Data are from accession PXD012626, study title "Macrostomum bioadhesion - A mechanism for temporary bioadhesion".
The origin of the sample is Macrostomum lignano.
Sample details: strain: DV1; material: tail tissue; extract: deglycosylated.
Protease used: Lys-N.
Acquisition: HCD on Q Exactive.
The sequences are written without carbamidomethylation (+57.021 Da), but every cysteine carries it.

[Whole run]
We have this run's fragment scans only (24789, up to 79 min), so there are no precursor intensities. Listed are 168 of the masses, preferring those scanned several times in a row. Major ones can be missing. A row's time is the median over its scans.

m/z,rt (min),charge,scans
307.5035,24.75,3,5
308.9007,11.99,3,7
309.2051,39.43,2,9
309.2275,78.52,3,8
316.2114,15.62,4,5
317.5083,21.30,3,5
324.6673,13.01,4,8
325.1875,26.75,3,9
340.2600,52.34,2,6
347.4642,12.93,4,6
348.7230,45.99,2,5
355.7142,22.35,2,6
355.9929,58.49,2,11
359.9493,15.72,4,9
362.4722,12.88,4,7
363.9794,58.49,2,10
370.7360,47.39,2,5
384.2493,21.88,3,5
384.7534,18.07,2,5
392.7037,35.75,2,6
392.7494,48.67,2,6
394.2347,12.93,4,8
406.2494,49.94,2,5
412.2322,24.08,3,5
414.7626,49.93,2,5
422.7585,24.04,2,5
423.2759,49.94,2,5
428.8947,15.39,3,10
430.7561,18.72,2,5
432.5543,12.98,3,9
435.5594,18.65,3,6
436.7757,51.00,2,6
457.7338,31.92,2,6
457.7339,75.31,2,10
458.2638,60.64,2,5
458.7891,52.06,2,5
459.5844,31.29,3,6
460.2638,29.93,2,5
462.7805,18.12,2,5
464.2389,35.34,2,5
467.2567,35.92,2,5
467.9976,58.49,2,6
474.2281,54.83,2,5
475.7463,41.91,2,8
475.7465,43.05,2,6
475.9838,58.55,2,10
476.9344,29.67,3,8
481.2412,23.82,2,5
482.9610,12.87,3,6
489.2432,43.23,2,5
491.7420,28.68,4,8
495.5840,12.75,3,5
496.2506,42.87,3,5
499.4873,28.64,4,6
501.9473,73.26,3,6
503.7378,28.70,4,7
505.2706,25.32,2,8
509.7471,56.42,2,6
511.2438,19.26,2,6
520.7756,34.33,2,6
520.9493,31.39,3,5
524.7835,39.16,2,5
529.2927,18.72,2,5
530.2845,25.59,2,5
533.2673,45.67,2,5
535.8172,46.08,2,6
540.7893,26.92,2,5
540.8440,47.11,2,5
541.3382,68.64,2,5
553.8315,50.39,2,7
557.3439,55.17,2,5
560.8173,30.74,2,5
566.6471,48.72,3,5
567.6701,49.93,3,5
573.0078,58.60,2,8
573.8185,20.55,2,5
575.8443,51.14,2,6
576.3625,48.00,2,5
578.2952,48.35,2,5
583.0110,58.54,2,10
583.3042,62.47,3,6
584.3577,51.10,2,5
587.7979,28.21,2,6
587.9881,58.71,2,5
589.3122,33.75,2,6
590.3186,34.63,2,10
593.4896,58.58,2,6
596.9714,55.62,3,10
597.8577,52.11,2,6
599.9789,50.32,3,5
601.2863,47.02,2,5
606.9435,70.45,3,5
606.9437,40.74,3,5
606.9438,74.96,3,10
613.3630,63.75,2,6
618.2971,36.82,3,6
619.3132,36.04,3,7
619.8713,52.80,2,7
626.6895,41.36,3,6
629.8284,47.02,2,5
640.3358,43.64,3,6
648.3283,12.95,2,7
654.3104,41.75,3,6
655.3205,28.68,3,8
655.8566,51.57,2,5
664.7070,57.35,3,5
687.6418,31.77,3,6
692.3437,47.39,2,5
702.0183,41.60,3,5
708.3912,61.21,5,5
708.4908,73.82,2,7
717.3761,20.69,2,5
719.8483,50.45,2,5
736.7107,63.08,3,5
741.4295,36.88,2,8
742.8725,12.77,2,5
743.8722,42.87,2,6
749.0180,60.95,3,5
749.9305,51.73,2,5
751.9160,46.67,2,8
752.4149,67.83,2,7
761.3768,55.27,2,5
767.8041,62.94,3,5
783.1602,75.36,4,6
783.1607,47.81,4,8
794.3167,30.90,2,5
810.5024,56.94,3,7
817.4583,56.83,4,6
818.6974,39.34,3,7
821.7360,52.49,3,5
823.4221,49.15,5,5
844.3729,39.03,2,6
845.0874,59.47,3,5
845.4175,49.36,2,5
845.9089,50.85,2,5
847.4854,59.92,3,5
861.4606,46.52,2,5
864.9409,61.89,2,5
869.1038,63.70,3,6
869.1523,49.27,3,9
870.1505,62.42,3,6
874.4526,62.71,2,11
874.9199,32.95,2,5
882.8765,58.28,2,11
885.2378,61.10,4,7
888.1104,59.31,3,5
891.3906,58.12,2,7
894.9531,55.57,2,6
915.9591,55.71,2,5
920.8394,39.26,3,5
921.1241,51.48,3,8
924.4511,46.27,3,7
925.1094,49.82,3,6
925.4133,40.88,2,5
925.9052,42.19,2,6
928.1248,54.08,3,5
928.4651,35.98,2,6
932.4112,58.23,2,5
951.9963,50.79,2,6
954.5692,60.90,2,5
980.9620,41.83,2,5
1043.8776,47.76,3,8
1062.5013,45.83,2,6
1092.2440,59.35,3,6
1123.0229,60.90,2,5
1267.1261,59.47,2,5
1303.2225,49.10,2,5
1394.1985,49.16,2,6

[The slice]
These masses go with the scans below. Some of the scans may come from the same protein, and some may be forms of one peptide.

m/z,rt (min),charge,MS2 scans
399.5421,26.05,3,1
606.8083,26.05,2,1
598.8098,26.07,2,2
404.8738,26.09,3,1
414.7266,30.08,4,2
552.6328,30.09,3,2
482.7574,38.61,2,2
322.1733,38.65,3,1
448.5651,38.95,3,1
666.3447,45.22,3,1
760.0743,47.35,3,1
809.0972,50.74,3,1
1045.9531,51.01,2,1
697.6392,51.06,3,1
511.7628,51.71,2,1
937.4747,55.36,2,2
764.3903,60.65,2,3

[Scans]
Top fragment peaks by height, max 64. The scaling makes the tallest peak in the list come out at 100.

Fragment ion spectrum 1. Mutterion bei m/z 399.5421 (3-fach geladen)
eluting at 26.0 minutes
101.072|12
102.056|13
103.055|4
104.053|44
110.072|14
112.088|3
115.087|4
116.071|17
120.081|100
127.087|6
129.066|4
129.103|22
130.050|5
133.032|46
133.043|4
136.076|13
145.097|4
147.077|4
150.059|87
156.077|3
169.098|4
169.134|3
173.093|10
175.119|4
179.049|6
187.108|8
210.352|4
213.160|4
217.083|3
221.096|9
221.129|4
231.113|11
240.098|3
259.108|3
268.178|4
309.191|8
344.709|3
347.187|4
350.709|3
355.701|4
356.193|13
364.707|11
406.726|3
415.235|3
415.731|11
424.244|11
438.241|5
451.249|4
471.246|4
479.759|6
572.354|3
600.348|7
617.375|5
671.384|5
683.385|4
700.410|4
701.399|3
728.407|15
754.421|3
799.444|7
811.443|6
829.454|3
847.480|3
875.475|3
Peptide call: KRVSEQFTAM
Conf.: 0.99
Interpreted peaks: {"immonium Q": 101.072, "immonium E": 102.056, "immonium M": 104.053, "immonium R-NH3": 112.088, "immonium F": 120.081, "internal-TA-CO": 145.097, "y1": 150.059, "internal-VS-H2O": 169.098, "internal-TA": 173.093, "internal-VS": 187.108, "internal-SE": 217.083, "y2": 221.096, "b2-NH3": 268.178, "b6-H2O 2+": 355.701, "b6-NH3 2+": 356.193, "b6 2+": 364.707, "b7 2+": 438.241, "b8-H2O 2+": 479.759, "a5": 572.354, "b5": 600.348, "a6": 700.410, "b6": 728.407, "a7": 847.480, "b7": 875.475}

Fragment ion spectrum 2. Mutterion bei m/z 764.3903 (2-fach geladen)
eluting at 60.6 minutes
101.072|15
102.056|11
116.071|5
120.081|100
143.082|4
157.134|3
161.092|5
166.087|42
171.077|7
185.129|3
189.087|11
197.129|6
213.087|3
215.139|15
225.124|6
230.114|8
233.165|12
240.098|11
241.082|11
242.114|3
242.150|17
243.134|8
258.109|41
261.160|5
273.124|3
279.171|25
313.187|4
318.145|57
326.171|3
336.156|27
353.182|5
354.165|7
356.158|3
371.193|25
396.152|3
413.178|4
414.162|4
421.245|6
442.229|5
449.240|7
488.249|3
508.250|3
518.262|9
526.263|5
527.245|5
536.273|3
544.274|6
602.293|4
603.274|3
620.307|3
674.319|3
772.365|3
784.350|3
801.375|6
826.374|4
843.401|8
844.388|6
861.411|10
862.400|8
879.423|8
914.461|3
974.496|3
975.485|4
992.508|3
Peptide call: STFIGNSTAIQELF
Conf.: 0.99
Interpreted peaks: {"immonium Q": 101.072, "immonium E": 102.056, "immonium F": 120.081, "internal-AI-CO": 157.134, "a2": 161.092, "y1": 166.087, "b2-H2O": 171.077, "internal-AI": 185.129, "b2": 189.087, "internal-EL-CO": 215.139, "internal-EL-H2O": 225.124, "internal-QE-CO": 230.114, "internal-QE-H2O": 240.098, "internal-IQ": 242.150, "internal-EL": 243.134, "internal-QE": 258.109, "y2-H2O": 261.160, "y2": 279.171, "internal-AIQ": 313.187, "b3-H2O": 318.145, "b3": 336.156, "internal-IQE-H2O": 353.182, "internal-IQE": 371.193, "a4": 421.245, "internal-AIQE": 442.229, "b4": 449.240, "b5-H2O": 488.249, "y4-H2O": 518.262, "y4": 536.273, "b6-H2O": 602.293, "b6-NH3": 603.274, "b6": 620.307, "b9-H2O": 861.411, "b9-NH3": 862.400, "b9": 879.423, "b10-H2O": 974.496, "b10-NH3": 975.485, "b10": 992.508}

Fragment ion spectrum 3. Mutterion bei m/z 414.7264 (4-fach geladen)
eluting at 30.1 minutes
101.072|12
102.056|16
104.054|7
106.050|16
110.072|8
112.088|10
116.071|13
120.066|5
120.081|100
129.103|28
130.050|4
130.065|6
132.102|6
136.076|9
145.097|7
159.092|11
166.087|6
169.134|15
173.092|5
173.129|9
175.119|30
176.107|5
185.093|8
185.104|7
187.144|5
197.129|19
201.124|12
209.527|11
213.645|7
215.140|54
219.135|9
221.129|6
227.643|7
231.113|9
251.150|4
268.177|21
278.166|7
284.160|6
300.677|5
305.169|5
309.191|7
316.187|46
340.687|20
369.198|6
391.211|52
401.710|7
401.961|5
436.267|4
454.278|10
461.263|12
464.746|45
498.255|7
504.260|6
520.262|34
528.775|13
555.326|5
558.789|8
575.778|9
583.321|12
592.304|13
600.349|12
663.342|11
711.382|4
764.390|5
Peptide call: KRVSEQFTAMFRR
Conf.: 0.99
Interpreted peaks: {"immonium Q": 101.072, "immonium E": 102.056, "immonium M": 104.054, "immonium R-NH3": 112.088, "immonium F": 120.081, "internal-TA-CO": 145.097, "internal-TA": 173.092, "y1": 175.119, "b4-NH3 2+": 227.643, "b2-NH3": 268.177, "b5 2+": 300.677, "y4 2+": 305.169, "y5 2+": 340.687, "y6 2+": 391.211, "b4-NH3": 454.278, "y3-NH3": 461.263, "y7 2+": 464.746, "y8-NH3 2+": 520.262, "y8 2+": 528.775, "b5-NH3": 583.321, "y4-NH3": 592.304, "b5": 600.349, "b11 2+": 663.342, "b6-NH3": 711.382, "y12 2+": 764.390}

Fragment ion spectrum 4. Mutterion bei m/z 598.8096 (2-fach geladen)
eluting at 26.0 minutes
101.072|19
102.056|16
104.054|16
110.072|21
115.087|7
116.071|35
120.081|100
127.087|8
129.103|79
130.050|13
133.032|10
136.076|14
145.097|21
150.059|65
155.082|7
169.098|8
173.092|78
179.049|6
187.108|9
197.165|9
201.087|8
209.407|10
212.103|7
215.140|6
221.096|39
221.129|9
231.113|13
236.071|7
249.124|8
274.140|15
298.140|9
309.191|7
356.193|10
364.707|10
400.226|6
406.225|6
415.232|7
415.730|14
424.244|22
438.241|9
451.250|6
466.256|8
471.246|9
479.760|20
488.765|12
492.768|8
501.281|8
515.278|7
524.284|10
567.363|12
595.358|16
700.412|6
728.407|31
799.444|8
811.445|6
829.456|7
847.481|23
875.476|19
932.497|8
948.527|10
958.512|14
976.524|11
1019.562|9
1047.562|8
The same neutral mass as scan 1, in a different charge state and at about the same time. The peaks in common include scan 1's b6, b6 2+, b7, b7 2+, y1 and y2.
Peptide call: KRVSEQFTAM
Conf.: 0.80
Interpreted peaks: {"immonium Q": 101.072, "immonium E": 102.056, "immonium M": 104.054, "immonium F": 120.081, "y1": 150.059, "y2": 221.096, "b6-NH3 2+": 356.193, "b6 2+": 364.707, "b7 2+": 438.241, "b8-H2O 2+": 479.760, "b8 2+": 488.765, "b9-H2O 2+": 515.278, "b9 2+": 524.284, "a6": 700.412, "b6": 728.407, "a7": 847.481, "b7": 875.476, "a8": 948.527, "b8-H2O": 958.512, "b8": 976.524, "a9": 1019.562, "b9": 1047.562}

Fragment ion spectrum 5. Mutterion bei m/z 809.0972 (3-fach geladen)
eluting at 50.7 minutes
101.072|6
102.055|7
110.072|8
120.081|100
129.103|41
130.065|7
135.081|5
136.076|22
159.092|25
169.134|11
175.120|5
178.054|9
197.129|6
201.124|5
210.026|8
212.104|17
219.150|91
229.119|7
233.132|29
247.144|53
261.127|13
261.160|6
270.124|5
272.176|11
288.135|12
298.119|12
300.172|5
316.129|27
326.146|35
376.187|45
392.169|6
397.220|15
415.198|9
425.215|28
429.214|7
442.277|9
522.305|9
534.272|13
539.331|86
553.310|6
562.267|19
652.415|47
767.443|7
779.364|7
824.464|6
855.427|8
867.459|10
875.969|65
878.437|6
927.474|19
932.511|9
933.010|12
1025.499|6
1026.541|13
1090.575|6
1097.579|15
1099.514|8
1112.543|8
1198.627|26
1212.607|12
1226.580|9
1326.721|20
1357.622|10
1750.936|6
Peptide call: FVEWIPNNVKTAVCDIPPRGL
Conf.: 0.99
Interpreted peaks: {"immonium E": 102.055, "immonium F": 120.081, "immonium W": 159.092, "internal-VE-CO": 201.124, "internal-PN": 212.104, "a2": 219.150, "internal-VE": 229.119, "b2": 247.144, "internal-WI-CO": 272.176, "internal-EW-CO": 288.135, "internal-EW-H2O": 298.119, "internal-WI": 300.172, "internal-EW": 316.129, "internal-PNN": 326.146, "b3": 376.187, "internal-VEW": 415.198, "internal-PNNV": 425.215, "internal-EWI": 429.214, "y4": 442.277, "y5-NH3": 522.305, "a4": 534.272, "y5": 539.331, "internal-PNNVK": 553.310, "b4": 562.267, "y6": 652.415, "y7": 767.443, "y16-NH3 2+": 867.459, "y16 2+": 875.969, "b15-H2O 2+": 878.437, "y8": 927.474, "y17 2+": 932.511, "y17 2+ isotope": 933.010, "y9": 1026.541, "y10": 1097.579, "y11": 1198.627, "y12": 1326.721, "y16": 1750.936}

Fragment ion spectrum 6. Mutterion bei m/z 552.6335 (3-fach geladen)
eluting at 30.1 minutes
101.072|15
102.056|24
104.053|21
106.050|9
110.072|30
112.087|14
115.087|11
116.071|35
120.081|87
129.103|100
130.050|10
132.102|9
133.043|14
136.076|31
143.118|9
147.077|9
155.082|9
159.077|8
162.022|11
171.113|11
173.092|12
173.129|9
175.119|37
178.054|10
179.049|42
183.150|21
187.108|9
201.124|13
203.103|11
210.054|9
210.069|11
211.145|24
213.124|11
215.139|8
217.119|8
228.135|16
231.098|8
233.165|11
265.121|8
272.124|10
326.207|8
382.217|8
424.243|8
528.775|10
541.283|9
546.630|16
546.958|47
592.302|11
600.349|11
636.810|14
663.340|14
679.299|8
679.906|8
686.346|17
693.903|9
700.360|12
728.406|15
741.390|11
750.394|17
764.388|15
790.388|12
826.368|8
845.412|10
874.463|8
Same neutral mass as scan 3, at another charge and at about the same time. Recurring here: scan 3's b5, b11 2+, y1 and y8 2+.
Peptide call: KRVSEQFTAMFRR
Conf.: 0.99
Interpreted peaks: {"immonium Q": 101.072, "immonium E": 102.056, "immonium M": 104.053, "immonium R-NH3": 112.087, "immonium F": 120.081, "y1": 175.119, "y8 2+": 528.775, "prec-H2O 3+": 546.630, "prec-NH3 3+": 546.958, "y4-NH3": 592.302, "b5": 600.349, "y10 2+": 636.810, "b11 2+": 663.340, "y11 2+": 686.346, "b6": 728.406, "b12 2+": 741.390}

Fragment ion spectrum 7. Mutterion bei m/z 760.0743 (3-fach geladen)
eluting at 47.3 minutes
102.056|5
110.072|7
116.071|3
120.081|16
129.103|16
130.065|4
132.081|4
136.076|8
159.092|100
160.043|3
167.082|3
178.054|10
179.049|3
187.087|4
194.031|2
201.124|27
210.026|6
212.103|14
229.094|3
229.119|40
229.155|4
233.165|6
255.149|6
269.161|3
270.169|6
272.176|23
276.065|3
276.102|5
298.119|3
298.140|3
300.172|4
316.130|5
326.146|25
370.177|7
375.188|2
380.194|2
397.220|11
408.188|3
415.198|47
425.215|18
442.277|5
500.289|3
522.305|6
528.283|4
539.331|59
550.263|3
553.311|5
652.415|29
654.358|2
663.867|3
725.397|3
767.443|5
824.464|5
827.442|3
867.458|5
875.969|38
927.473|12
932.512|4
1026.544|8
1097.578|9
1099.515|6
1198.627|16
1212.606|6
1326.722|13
Against scan 5, this peptide measures about 147.07 Da lighter. The peaks in common include scan 5's y7, y8, y9, y10, y11, y12, y16 2+ and y17 2+. Shifted by that mass: scan 5's b3 to 229.119 (b2 here), b4 to 415.198 (b3 here).
Peptide call: VEWIPNNVKTAVCDIPPRGL
Conf.: 0.99
Interpreted peaks: {"immonium E": 102.056, "immonium W": 159.092, "a2": 201.124, "internal-PN": 212.103, "internal-NN": 229.094, "b2": 229.119, "y5 2+": 270.169, "internal-WI-CO": 272.176, "internal-CD": 276.065, "internal-EW-H2O": 298.119, "internal-WI": 300.172, "internal-EW": 316.130, "internal-PNN": 326.146, "b3": 415.198, "internal-PNNV": 425.215, "y4": 442.277, "a4": 500.289, "y5-NH3": 522.305, "b4": 528.283, "y5": 539.331, "internal-PNNVK": 553.311, "y6": 652.415, "internal-PNNVKT": 654.358, "y12 2+": 663.867, "y7": 767.443, "y15 2+": 827.442, "y16-NH3 2+": 867.458, "y16 2+": 875.969, "y8": 927.473, "y17 2+": 932.512, "y9": 1026.544, "y10": 1097.578, "y11": 1198.627, "y12": 1326.722}

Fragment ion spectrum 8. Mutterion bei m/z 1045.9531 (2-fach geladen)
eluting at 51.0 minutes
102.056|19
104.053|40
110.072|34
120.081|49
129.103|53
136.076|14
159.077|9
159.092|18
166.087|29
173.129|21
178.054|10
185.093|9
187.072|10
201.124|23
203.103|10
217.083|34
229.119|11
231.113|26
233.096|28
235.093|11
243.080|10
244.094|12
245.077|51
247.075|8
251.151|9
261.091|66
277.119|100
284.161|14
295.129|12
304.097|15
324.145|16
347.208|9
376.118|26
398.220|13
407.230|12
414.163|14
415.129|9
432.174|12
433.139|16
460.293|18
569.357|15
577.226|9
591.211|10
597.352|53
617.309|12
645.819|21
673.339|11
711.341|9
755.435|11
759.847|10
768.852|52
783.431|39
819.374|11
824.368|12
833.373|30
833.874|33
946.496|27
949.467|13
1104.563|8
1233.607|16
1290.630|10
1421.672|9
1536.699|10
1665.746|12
Peptide call: KAFLHWYTGEGMDEMEF
Conf.: 0.99
Interpreted peaks: {"immonium E": 102.056, "immonium M": 104.053, "immonium H": 110.072, "immonium F": 120.081, "immonium Y": 136.076, "internal-TG": 159.077, "immonium W": 159.092, "y1": 166.087, "internal-GE": 187.072, "internal-DE-CO": 217.083, "internal-EM-CO": 233.096, "internal-EM-H2O": 243.080, "internal-GEG": 244.094, "internal-DE": 245.077, "internal-MD": 247.075, "internal-LH": 251.151, "internal-EM": 261.091, "y2-H2O": 277.119, "y2": 295.129, "internal-GMD": 304.097, "internal-HW": 324.145, "b3": 347.208, "internal-MDE": 376.118, "internal-FLH": 398.220, "internal-EGMD": 433.139, "b4": 460.293, "a5": 569.357, "b5": 597.352, "b10 2+": 617.309, "b11 2+": 645.819, "b12 2+": 711.341, "a6": 755.435, "b13-H2O 2+": 759.847, "b13 2+": 768.852, "b6": 783.431, "b14-H2O 2+": 824.368, "b14 2+": 833.373, "b14 2+ isotope": 833.874, "b7": 946.496, "b9": 1104.563, "b10": 1233.607, "b11": 1290.630, "b12": 1421.672, "b13": 1536.699, "b14": 1665.746}

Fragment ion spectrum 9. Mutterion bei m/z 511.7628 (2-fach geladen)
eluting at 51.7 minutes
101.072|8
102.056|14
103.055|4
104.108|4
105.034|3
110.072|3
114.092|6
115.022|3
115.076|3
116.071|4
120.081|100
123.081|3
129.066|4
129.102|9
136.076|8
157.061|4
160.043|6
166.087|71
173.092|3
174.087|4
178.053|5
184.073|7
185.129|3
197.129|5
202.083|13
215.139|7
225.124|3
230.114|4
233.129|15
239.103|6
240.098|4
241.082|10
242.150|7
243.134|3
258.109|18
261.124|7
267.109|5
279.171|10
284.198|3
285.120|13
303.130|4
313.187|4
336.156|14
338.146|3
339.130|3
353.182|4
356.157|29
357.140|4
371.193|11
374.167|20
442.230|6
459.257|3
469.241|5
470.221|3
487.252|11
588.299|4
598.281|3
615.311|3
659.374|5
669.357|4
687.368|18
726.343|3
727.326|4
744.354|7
Against scan 2, this peptide measures about 505.25 Da lighter. Recurring here: that scan's y1 and y2. Shifted by that mass: that scan's b9 to 374.167 (b4 here), b10 to 487.252 (b5 here).
Peptide call: NSTAIQELF
Conf.: 0.99
Interpreted peaks: {"immonium Q": 101.072, "immonium E": 102.056, "immonium F": 120.081, "y1": 166.087, "internal-TA": 173.092, "a2": 174.087, "b2-H2O": 184.073, "internal-AI": 185.129, "b2": 202.083, "internal-EL-CO": 215.139, "internal-EL-H2O": 225.124, "internal-QE-CO": 230.114, "internal-QE-H2O": 240.098, "internal-IQ": 242.150, "internal-EL": 243.134, "internal-QE": 258.109, "y2": 279.171, "b3-H2O": 285.120, "b3": 303.130, "internal-AIQ": 313.187, "internal-IQE-H2O": 353.182, "b4-H2O": 356.157, "b4-NH3": 357.140, "internal-IQE": 371.193, "b4": 374.167, "internal-AIQE": 442.230, "a5": 459.257, "b5-H2O": 469.241, "b5-NH3": 470.221, "b5": 487.252, "b6-NH3": 598.281, "b6": 615.311, "b7-H2O": 726.343, "b7-NH3": 727.326, "b7": 744.354}

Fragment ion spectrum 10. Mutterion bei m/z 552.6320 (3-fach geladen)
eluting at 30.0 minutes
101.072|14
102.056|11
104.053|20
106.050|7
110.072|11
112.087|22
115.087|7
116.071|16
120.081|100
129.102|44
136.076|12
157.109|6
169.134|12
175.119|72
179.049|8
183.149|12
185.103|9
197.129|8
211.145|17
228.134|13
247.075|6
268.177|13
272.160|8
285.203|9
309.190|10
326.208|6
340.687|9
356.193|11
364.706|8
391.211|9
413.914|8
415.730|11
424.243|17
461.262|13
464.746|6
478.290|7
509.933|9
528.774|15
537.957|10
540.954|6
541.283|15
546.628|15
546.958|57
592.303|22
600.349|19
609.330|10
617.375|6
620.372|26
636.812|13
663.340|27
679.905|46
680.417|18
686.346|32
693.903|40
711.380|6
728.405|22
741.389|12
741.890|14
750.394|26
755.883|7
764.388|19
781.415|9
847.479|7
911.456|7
Same neutral mass as scan 3, in a different charge state and at about the same time. Shared peaks include scan 3's b5, b11 2+, y1, y5 2+, y6 2+, y7 2+ and y8 2+.
Peptide call: KRVSEQFTAMFRR
Conf.: 0.99
Interpreted peaks: {"immonium Q": 101.072, "immonium E": 102.056, "immonium M": 104.053, "immonium R-NH3": 112.087, "immonium F": 120.081, "y1-H2O": 157.109, "y1": 175.119, "b2-NH3": 268.177, "b2": 285.203, "y5 2+": 340.687, "b6-NH3 2+": 356.193, "b6 2+": 364.706, "y6 2+": 391.211, "y3-NH3": 461.262, "y7 2+": 464.746, "y3": 478.290, "y12 3+": 509.933, "y8 2+": 528.774, "prec-H2O 3+": 546.628, "prec-NH3 3+": 546.958, "y4-NH3": 592.303, "b5": 600.349, "y4": 609.330, "y10 2+": 636.812, "b11 2+": 663.340, "y11 2+": 686.346, "b6-NH3": 711.380, "b6": 728.405, "b12 2+": 741.389, "b12 2+ isotope": 741.890, "y12-NH3 2+": 755.883, "y6": 781.415, "y7-NH3": 911.456}

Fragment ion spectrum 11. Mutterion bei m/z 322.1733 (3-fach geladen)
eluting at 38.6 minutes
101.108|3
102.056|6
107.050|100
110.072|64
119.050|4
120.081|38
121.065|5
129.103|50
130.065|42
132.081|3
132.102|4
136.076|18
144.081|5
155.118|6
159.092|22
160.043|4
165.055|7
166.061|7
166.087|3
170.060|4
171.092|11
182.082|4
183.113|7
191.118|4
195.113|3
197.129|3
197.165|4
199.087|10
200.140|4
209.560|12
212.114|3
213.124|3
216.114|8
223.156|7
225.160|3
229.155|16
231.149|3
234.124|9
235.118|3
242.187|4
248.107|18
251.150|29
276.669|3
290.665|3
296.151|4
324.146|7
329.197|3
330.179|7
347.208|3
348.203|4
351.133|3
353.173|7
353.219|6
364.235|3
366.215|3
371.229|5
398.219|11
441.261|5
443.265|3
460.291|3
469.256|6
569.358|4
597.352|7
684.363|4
Relative to scan 8, this peptide measures about 1126.39 Da lighter. Shared peaks include scan 8's b3, b4 and b5.
Peptide call: KAFLHWY
Conf.: 0.90
Interpreted peaks: {"a1": 101.108, "immonium H": 110.072, "immonium F": 120.081, "immonium Y": 136.076, "immonium W": 159.092, "y1": 182.082, "b2-NH3": 183.113, "b2": 200.140, "b5-NH3 2+": 290.665, "b3-H2O": 329.197, "b3-NH3": 330.179, "b3": 347.208, "internal-FLH": 398.219, "b4-NH3": 443.265, "b4": 460.291, "internal-AFLH": 469.256, "a5": 569.358, "b5": 597.352}

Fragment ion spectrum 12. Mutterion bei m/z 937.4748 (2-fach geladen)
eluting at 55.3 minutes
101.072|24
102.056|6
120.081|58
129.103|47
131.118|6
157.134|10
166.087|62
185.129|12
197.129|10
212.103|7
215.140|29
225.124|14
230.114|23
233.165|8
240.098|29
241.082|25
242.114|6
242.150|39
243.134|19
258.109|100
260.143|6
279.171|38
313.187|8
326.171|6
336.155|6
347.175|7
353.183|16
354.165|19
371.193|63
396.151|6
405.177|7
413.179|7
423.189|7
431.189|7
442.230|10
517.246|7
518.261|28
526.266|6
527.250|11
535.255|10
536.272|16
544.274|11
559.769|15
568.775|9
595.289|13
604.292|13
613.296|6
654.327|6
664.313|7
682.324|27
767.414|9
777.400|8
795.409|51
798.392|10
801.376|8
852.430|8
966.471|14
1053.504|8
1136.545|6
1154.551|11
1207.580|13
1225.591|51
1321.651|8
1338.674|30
Compared with scan 2, the neutral mass is about 346.17 Da heavier. Shared peaks include that scan's y1, y2 and y4. Shifted by that mass: scan 2's b2 to 535.255 (b5 here), b3 to 682.324 (b6 here), b4 to 795.409 (b7 here), b6 to 966.471 (b9 here), b9 to 1225.591 (b12 here).
Peptide call: KMSSTFIGNSTAIQELF
Conf.: 0.99
Interpreted peaks: {"immonium Q": 101.072, "immonium E": 102.056, "immonium F": 120.081, "internal-AI-CO": 157.134, "y1": 166.087, "internal-AI": 185.129, "internal-EL-CO": 215.140, "internal-EL-H2O": 225.124, "internal-QE-CO": 230.114, "internal-QE-H2O": 240.098, "internal-IQ": 242.150, "internal-EL": 243.134, "internal-QE": 258.109, "b2": 260.143, "y2": 279.171, "internal-AIQ": 313.187, "internal-STF": 336.155, "b3": 347.175, "internal-IQE-H2O": 353.183, "internal-IQE": 371.193, "internal-SSTF": 423.189, "internal-AIQE": 442.230, "b5-H2O": 517.246, "y4-H2O": 518.261, "b5": 535.255, "y4": 536.272, "b11-H2O 2+": 568.775, "b12-H2O 2+": 604.292, "b12 2+": 613.296, "a6": 654.327, "b6-H2O": 664.313, "b6": 682.324, "a7": 767.414, "b7-H2O": 777.400, "b7": 795.409, "b15 2+": 798.392, "b8": 852.430, "b9": 966.471, "b10": 1053.504, "b11-H2O": 1136.545, "b11": 1154.551, "b12-H2O": 1207.580, "b12": 1225.591, "b13-NH3": 1321.651, "b13": 1338.674}

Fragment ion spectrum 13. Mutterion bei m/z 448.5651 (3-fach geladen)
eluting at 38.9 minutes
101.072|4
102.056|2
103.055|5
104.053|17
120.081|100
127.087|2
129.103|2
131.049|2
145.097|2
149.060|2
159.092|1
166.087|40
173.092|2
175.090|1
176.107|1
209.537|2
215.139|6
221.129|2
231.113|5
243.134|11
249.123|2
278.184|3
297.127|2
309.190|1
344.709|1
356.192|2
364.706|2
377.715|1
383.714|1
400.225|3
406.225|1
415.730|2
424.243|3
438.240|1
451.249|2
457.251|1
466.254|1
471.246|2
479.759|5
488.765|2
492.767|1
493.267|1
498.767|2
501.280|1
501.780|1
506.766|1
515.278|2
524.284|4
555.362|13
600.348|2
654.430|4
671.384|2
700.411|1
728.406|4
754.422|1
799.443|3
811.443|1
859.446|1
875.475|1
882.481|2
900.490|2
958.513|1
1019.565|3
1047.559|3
Compared with scan 1, the neutral mass is about 147.07 Da heavier. Shared peaks include that scan's b5, b6, b6 2+, b7 and b7 2+. Shifted by that mass: scan 1's y1 to 297.127 (y2 here).
Peptide call: KRVSEQFTAMF
Conf.: 0.99
Interpreted peaks: {"immonium Q": 101.072, "immonium E": 102.056, "immonium M": 104.053, "immonium F": 120.081, "internal-TA-CO": 145.097, "y1": 166.087, "internal-TA": 173.092, "internal-FT-CO": 221.129, "internal-FT-H2O": 231.113, "internal-FT": 249.123, "y2": 297.127, "b6-NH3 2+": 356.192, "b6 2+": 364.706, "b7 2+": 438.240, "b8-H2O 2+": 479.759, "b8 2+": 488.765, "b9-H2O 2+": 515.278, "b9 2+": 524.284, "b5": 600.348, "a6": 700.411, "b6": 728.406, "b7": 875.475, "b8-H2O": 958.513, "a9": 1019.565, "b9": 1047.559}

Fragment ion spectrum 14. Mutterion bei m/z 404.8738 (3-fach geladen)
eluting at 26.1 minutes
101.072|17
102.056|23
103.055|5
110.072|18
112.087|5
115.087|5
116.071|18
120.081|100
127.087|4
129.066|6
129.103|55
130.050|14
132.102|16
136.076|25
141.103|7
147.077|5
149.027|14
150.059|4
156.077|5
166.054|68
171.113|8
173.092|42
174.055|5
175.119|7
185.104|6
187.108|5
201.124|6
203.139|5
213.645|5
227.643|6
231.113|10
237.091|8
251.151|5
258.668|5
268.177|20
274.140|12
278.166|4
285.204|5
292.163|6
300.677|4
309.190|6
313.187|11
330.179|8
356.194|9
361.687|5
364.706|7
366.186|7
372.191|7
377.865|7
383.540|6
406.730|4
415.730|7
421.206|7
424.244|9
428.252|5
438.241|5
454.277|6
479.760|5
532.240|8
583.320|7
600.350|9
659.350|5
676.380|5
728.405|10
Against scan 1, this peptide measures about 16.00 Da heavier. The peaks in common include that scan's b5, b6, b6 2+ and b7 2+. Shifted by that mass: that scan's y1 to 166.054, y2 to 237.091.
Peptide call: KRVSEQFTAM(ox)
Conf.: 0.99
Interpreted peaks: {"immonium Q": 101.072, "immonium E": 102.056, "immonium R-NH3": 112.087, "immonium F": 120.081, "y1": 166.054, "y2-CH4SO": 173.092, "b4-NH3 2+": 227.643, "y2": 237.091, "b2-NH3": 268.177, "y3-CH4SO": 274.140, "b2": 285.204, "b5-NH3 2+": 292.163, "b5 2+": 300.677, "b6-NH3 2+": 356.194, "b6 2+": 364.706, "prec-CH4SO 3+": 383.540, "y4-CH4SO": 421.206, "b7 2+": 438.241, "b4-NH3": 454.277, "b8-H2O 2+": 479.760, "b5-NH3": 583.320, "b5": 600.350, "b6": 728.405}

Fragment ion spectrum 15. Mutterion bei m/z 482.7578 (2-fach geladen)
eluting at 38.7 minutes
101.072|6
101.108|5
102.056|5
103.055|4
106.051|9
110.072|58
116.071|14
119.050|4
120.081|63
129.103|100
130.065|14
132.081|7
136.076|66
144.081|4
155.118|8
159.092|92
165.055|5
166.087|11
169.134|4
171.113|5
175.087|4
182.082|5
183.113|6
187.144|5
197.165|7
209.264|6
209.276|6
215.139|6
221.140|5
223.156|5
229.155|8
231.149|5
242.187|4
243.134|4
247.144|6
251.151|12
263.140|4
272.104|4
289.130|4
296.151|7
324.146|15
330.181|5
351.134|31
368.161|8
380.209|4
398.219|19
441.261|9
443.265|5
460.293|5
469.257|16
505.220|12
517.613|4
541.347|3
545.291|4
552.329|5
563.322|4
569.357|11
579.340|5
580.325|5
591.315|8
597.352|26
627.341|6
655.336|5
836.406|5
The same neutral mass as scan 11, at another charge and at about the same time. Shared peaks include that scan's b4, b5 and y1.
Peptide call: KAFLHWY
Conf.: 0.85
Interpreted peaks: {"a1": 101.108, "immonium H": 110.072, "immonium F": 120.081, "immonium Y": 136.076, "immonium W": 159.092, "y1": 182.082, "b2-NH3": 183.113, "internal-LH-CO": 223.156, "internal-LH": 251.151, "internal-HW-CO": 296.151, "internal-HW": 324.146, "b3-NH3": 330.181, "y2": 368.161, "internal-FLH": 398.219, "b4-NH3": 443.265, "b4": 460.293, "internal-AFLH": 469.257, "y3": 505.220, "a5": 569.357, "b5-H2O": 579.340, "b5-NH3": 580.325, "b5": 597.352, "y6": 836.406}

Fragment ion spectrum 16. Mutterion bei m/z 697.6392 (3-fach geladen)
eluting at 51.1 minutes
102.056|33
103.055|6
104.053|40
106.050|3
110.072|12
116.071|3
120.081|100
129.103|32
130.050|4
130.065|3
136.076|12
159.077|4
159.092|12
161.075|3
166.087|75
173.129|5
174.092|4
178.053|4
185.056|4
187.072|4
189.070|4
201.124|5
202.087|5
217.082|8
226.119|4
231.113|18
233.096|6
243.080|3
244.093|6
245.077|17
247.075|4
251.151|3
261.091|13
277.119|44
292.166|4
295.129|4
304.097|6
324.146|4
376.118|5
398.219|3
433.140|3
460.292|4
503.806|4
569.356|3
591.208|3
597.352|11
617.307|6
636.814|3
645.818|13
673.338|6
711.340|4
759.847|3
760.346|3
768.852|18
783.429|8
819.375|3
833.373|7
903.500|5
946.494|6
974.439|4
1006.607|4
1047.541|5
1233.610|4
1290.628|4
The same neutral mass as scan 8, in a different charge state and at about the same time. Recurring here: scan 8's b10 2+, b11, b11 2+, b12 2+, b13 2+, b14 2+, y1 and y2.
Peptide call: KAFLHWYTGEGMDEMEF
Conf.: 0.99
Interpreted peaks: {"immonium E": 102.056, "immonium M": 104.053, "immonium H": 110.072, "immonium F": 120.081, "immonium Y": 136.076, "internal-TG": 159.077, "immonium W": 159.092, "internal-GM-CO": 161.075, "y1": 166.087, "internal-GE": 187.072, "internal-GM": 189.070, "internal-DE-CO": 217.082, "internal-EM-CO": 233.096, "internal-EM-H2O": 243.080, "internal-GEG": 244.093, "internal-DE": 245.077, "internal-MD": 247.075, "internal-LH": 251.151, "internal-EM": 261.091, "y2-H2O": 277.119, "y2": 295.129, "internal-GMD": 304.097, "internal-HW": 324.146, "internal-MDE": 376.118, "internal-FLH": 398.219, "internal-EGMD": 433.140, "b4": 460.292, "a5": 569.356, "b5": 597.352, "b10 2+": 617.307, "b11-H2O 2+": 636.814, "b11 2+": 645.818, "b12 2+": 711.340, "b13-H2O 2+": 759.847, "b13-H2O 2+ isotope": 760.346, "b13 2+": 768.852, "b6": 783.429, "b14 2+": 833.373, "b7": 946.494, "b8": 1047.541, "b10": 1233.610, "b11": 1290.628}

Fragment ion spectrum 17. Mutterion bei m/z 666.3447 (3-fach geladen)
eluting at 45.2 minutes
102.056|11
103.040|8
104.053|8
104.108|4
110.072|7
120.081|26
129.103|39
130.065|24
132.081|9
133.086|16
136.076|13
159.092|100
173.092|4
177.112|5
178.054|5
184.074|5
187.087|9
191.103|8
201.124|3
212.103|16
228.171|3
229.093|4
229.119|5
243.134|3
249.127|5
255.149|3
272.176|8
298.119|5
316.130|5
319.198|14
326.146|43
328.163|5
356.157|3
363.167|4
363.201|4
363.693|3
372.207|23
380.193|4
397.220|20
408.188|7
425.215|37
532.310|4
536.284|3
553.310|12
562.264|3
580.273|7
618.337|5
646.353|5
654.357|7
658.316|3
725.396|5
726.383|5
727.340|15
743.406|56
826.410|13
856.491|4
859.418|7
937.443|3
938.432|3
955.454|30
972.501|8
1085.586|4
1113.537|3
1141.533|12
Peptide call: KNSSYFVEWIPNNVKTA
Conf.: 0.99
Interpreted peaks: {"immonium E": 102.056, "immonium F": 120.081, "immonium Y": 136.076, "immonium W": 159.092, "y2-H2O": 173.092, "y2": 191.103, "y4-NH3 2+": 201.124, "internal-PN": 212.103, "internal-VK": 228.171, "internal-NN": 229.093, "internal-VE": 229.119, "internal-EW-H2O": 298.119, "internal-EW": 316.130, "y3": 319.198, "internal-PNN": 326.146, "internal-NNV": 328.163, "y7-H2O 2+": 363.201, "y7-NH3 2+": 363.693, "y7 2+": 372.207, "internal-PNNV": 425.215, "y5": 532.310, "internal-PNNVK": 553.310, "b5-H2O": 562.264, "b5": 580.273, "y6": 646.353, "internal-PNNVKT": 654.357, "y7-H2O": 725.396, "y7-NH3": 726.383, "b6": 727.340, "y7": 743.406, "b7": 826.410, "y8": 856.491, "b8-H2O": 937.443, "b8-NH3": 938.432, "b8": 955.454, "a9": 1113.537, "b9": 1141.533}

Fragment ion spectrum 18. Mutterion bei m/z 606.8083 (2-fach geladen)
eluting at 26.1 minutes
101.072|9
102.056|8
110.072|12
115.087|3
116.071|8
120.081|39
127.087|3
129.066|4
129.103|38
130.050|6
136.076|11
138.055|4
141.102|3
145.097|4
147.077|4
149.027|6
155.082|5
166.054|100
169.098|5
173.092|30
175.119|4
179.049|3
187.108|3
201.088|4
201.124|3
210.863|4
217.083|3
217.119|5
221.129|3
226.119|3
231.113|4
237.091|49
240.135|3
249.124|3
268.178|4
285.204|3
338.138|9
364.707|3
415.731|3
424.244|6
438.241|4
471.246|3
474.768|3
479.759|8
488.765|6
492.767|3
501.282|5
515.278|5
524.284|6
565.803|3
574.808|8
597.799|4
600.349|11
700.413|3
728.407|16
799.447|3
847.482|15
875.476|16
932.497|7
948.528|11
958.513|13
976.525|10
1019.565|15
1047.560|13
The same neutral mass as scan 14, at another charge and at about the same time. The peaks in common include scan 14's b2, b5, b6, b6 2+, b7 2+, y1 and y2.
Peptide call: KRVSEQFTAM(ox)
Conf.: 0.99
Interpreted peaks: {"immonium Q": 101.072, "immonium E": 102.056, "immonium F": 120.081, "y1": 166.054, "internal-VS-H2O": 169.098, "y2-CH4SO": 173.092, "internal-VS": 187.108, "internal-SE": 217.083, "internal-FT-CO": 221.129, "internal-FT-H2O": 231.113, "y2": 237.091, "internal-FT": 249.124, "b2-NH3": 268.178, "b2": 285.204, "y3": 338.138, "b6 2+": 364.707, "b7 2+": 438.241, "b8-H2O 2+": 479.759, "b8 2+": 488.765, "b9-H2O 2+": 515.278, "b9 2+": 524.284, "prec-CH4SO 2+": 574.808, "prec-H2O 2+": 597.799, "b5": 600.349, "a6": 700.413, "b6": 728.407, "a7": 847.482, "b7": 875.476, "a8": 948.528, "b8-H2O": 958.513, "b8": 976.525, "a9": 1019.565, "b9": 1047.560}

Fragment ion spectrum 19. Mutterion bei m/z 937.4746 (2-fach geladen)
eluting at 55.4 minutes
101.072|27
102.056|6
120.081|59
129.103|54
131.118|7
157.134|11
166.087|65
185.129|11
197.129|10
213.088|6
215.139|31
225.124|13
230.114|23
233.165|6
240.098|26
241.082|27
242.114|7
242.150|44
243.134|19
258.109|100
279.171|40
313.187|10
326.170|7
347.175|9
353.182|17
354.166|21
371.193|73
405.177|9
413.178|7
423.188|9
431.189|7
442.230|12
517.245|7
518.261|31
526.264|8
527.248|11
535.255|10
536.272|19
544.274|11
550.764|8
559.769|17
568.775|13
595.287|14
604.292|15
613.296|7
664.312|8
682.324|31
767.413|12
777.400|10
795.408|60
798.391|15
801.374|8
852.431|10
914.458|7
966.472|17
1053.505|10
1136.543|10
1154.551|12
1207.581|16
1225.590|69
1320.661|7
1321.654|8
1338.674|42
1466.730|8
Same precursor as scan 12 and at about the same time. Shared peaks include scan 12's b11, b12, b12 2+, b13, b15 2+, y1, y2 and y4.
Peptide call: KMSSTFIGNSTAIQELF
Conf.: 0.99
Interpreted peaks: {"immonium Q": 101.072, "immonium E": 102.056, "immonium F": 120.081, "internal-AI-CO": 157.134, "y1": 166.087, "internal-AI": 185.129, "internal-EL-CO": 215.139, "internal-EL-H2O": 225.124, "internal-QE-CO": 230.114, "internal-QE-H2O": 240.098, "internal-IQ": 242.150, "internal-EL": 243.134, "internal-QE": 258.109, "y2": 279.171, "internal-AIQ": 313.187, "b3": 347.175, "internal-IQE-H2O": 353.182, "internal-IQE": 371.193, "internal-SSTF": 423.188, "internal-AIQE": 442.230, "b5-H2O": 517.245, "y4-H2O": 518.261, "b5": 535.255, "y4": 536.272, "b11-H2O 2+": 568.775, "b12-H2O 2+": 604.292, "b12 2+": 613.296, "b6-H2O": 664.312, "b6": 682.324, "a7": 767.413, "b7-H2O": 777.400, "b7": 795.408, "b15 2+": 798.391, "b8": 852.431, "b9": 966.472, "b10": 1053.505, "b11-H2O": 1136.543, "b11": 1154.551, "b12-H2O": 1207.581, "b12": 1225.590, "b13-H2O": 1320.661, "b13-NH3": 1321.654, "b13": 1338.674, "b14": 1466.730}

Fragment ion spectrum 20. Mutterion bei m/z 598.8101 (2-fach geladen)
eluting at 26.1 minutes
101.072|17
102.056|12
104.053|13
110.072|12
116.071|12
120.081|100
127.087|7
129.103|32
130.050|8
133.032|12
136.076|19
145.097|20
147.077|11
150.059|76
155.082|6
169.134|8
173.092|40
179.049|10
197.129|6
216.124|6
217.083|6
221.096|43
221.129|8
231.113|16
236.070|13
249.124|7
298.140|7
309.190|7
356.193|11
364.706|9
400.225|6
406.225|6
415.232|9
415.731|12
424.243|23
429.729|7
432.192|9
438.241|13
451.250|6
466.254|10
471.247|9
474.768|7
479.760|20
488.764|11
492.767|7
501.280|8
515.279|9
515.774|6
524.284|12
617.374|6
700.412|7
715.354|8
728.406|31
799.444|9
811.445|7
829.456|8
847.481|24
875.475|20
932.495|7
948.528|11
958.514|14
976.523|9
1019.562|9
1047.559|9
The same neutral mass as scan 1, at another charge and at about the same time. The peaks in common include that scan's b6, b6 2+, b7, b7 2+, y1 and y2.
Peptide call: KRVSEQFTAM
Conf.: 0.80
Interpreted peaks: {"immonium Q": 101.072, "immonium E": 102.056, "immonium M": 104.053, "immonium F": 120.081, "internal-TA-CO": 145.097, "y1": 150.059, "internal-TA-H2O": 155.082, "internal-TA": 173.092, "internal-SE": 217.083, "y2": 221.096, "internal-FT-CO": 221.129, "internal-FT-H2O": 231.113, "internal-FT": 249.124, "b6-NH3 2+": 356.193, "b6 2+": 364.706, "b7-NH3 2+": 429.729, "b7 2+": 438.241, "b8-H2O 2+": 479.760, "b8 2+": 488.764, "b9-H2O 2+": 515.279, "b9-NH3 2+": 515.774, "b9 2+": 524.284, "a6": 700.412, "b6": 728.406, "a7": 847.481, "b7": 875.475, "a8": 948.528, "b8-H2O": 958.514, "b8": 976.523, "a9": 1019.562, "b9": 1047.559}

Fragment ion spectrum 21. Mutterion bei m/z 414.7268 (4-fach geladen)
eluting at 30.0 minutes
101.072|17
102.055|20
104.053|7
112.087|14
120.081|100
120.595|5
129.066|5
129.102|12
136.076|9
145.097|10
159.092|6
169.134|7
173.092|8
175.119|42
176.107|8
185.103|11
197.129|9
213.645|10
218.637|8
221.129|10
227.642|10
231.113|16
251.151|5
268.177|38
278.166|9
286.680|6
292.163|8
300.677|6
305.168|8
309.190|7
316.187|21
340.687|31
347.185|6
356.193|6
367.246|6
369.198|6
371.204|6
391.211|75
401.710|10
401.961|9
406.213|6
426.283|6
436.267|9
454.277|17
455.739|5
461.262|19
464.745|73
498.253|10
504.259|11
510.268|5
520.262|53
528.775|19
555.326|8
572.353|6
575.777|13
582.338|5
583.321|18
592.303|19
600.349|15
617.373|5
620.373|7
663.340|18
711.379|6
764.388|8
Same neutral mass as scan 6, at another charge and at about the same time. The peaks in common include that scan's b5, b11 2+, y1 and y8 2+.
Peptide call: KRVSEQFTAMFRR
Conf.: 0.99
Interpreted peaks: {"immonium Q": 101.072, "immonium E": 102.055, "immonium M": 104.053, "immonium R-NH3": 112.087, "immonium F": 120.081, "internal-TA-CO": 145.097, "internal-TA": 173.092, "y1": 175.119, "b4-NH3 2+": 227.642, "b2-NH3": 268.177, "b5-NH3 2+": 292.163, "b5 2+": 300.677, "y4 2+": 305.168, "y5 2+": 340.687, "b6-NH3 2+": 356.193, "b3-NH3": 367.246, "y6 2+": 391.211, "b4-NH3": 454.277, "y7-H2O 2+": 455.739, "y3-NH3": 461.262, "y7 2+": 464.745, "y8-NH3 2+": 520.262, "y8 2+": 528.775, "a5": 572.353, "b5-H2O": 582.338, "b5-NH3": 583.321, "y4-NH3": 592.303, "b5": 600.349, "b11 2+": 663.340, "b6-NH3": 711.379}

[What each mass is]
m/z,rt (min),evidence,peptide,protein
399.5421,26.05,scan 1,KRVSEQFTAM,Tubulin beta chain (A0A1I8FZR8)
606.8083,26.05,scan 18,KRVSEQFTAM(ox),Tubulin beta chain (A0A1I8FZR8)
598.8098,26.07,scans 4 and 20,KRVSEQFTAM (uncertain),"Tubulin beta chain (A0A1I8FZR8), if the peptide is right"
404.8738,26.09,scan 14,KRVSEQFTAM(ox),Tubulin beta chain (A0A1I8FZR8)
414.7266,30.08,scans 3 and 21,KRVSEQFTAMFRR,Tubulin beta chain (A0A1I8FZR8)
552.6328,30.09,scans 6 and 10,KRVSEQFTAMFRR,Tubulin beta chain (A0A1I8FZR8)
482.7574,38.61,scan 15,KAFLHWY,Tubulin beta chain (A0A1I8FZR8)
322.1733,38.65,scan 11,KAFLHWY,Tubulin beta chain (A0A1I8FZR8)
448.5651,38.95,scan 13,KRVSEQFTAMF,Tubulin beta chain (A0A1I8FZR8)
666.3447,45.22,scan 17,KNSSYFVEWIPNNVKTA,Tubulin beta chain (A0A1I8FZR8)
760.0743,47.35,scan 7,VEWIPNNVKTAVCDIPPRGL,Tubulin beta chain (A0A1I8FZR8)
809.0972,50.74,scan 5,FVEWIPNNVKTAVCDIPPRGL,Tubulin beta chain (A0A1I8FZR8)
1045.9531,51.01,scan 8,KAFLHWYTGEGMDEMEF,Tubulin beta chain (A0A1I8FZR8)
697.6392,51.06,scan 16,KAFLHWYTGEGMDEMEF,Tubulin beta chain (A0A1I8FZR8)
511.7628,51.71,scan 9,NSTAIQELF,Tubulin beta chain (A0A1I8FZR8)
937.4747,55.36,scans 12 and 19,KMSSTFIGNSTAIQELF,Tubulin beta chain (A0A1I8FZR8)
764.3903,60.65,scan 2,STFIGNSTAIQELF,Tubulin beta chain (A0A1I8FZR8)

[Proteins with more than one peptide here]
- Scans 1, 2, 3, 5, 6, 7, 8, 9, 10, 11, 12, 13, 14, 15, 16, 17, 18, 19 and 21: 11 peptides of Tubulin beta chain (A0A1I8FZR8). These scans cover residues 396-468 of its 503 residues. Scans 4 and 20 may belong here too.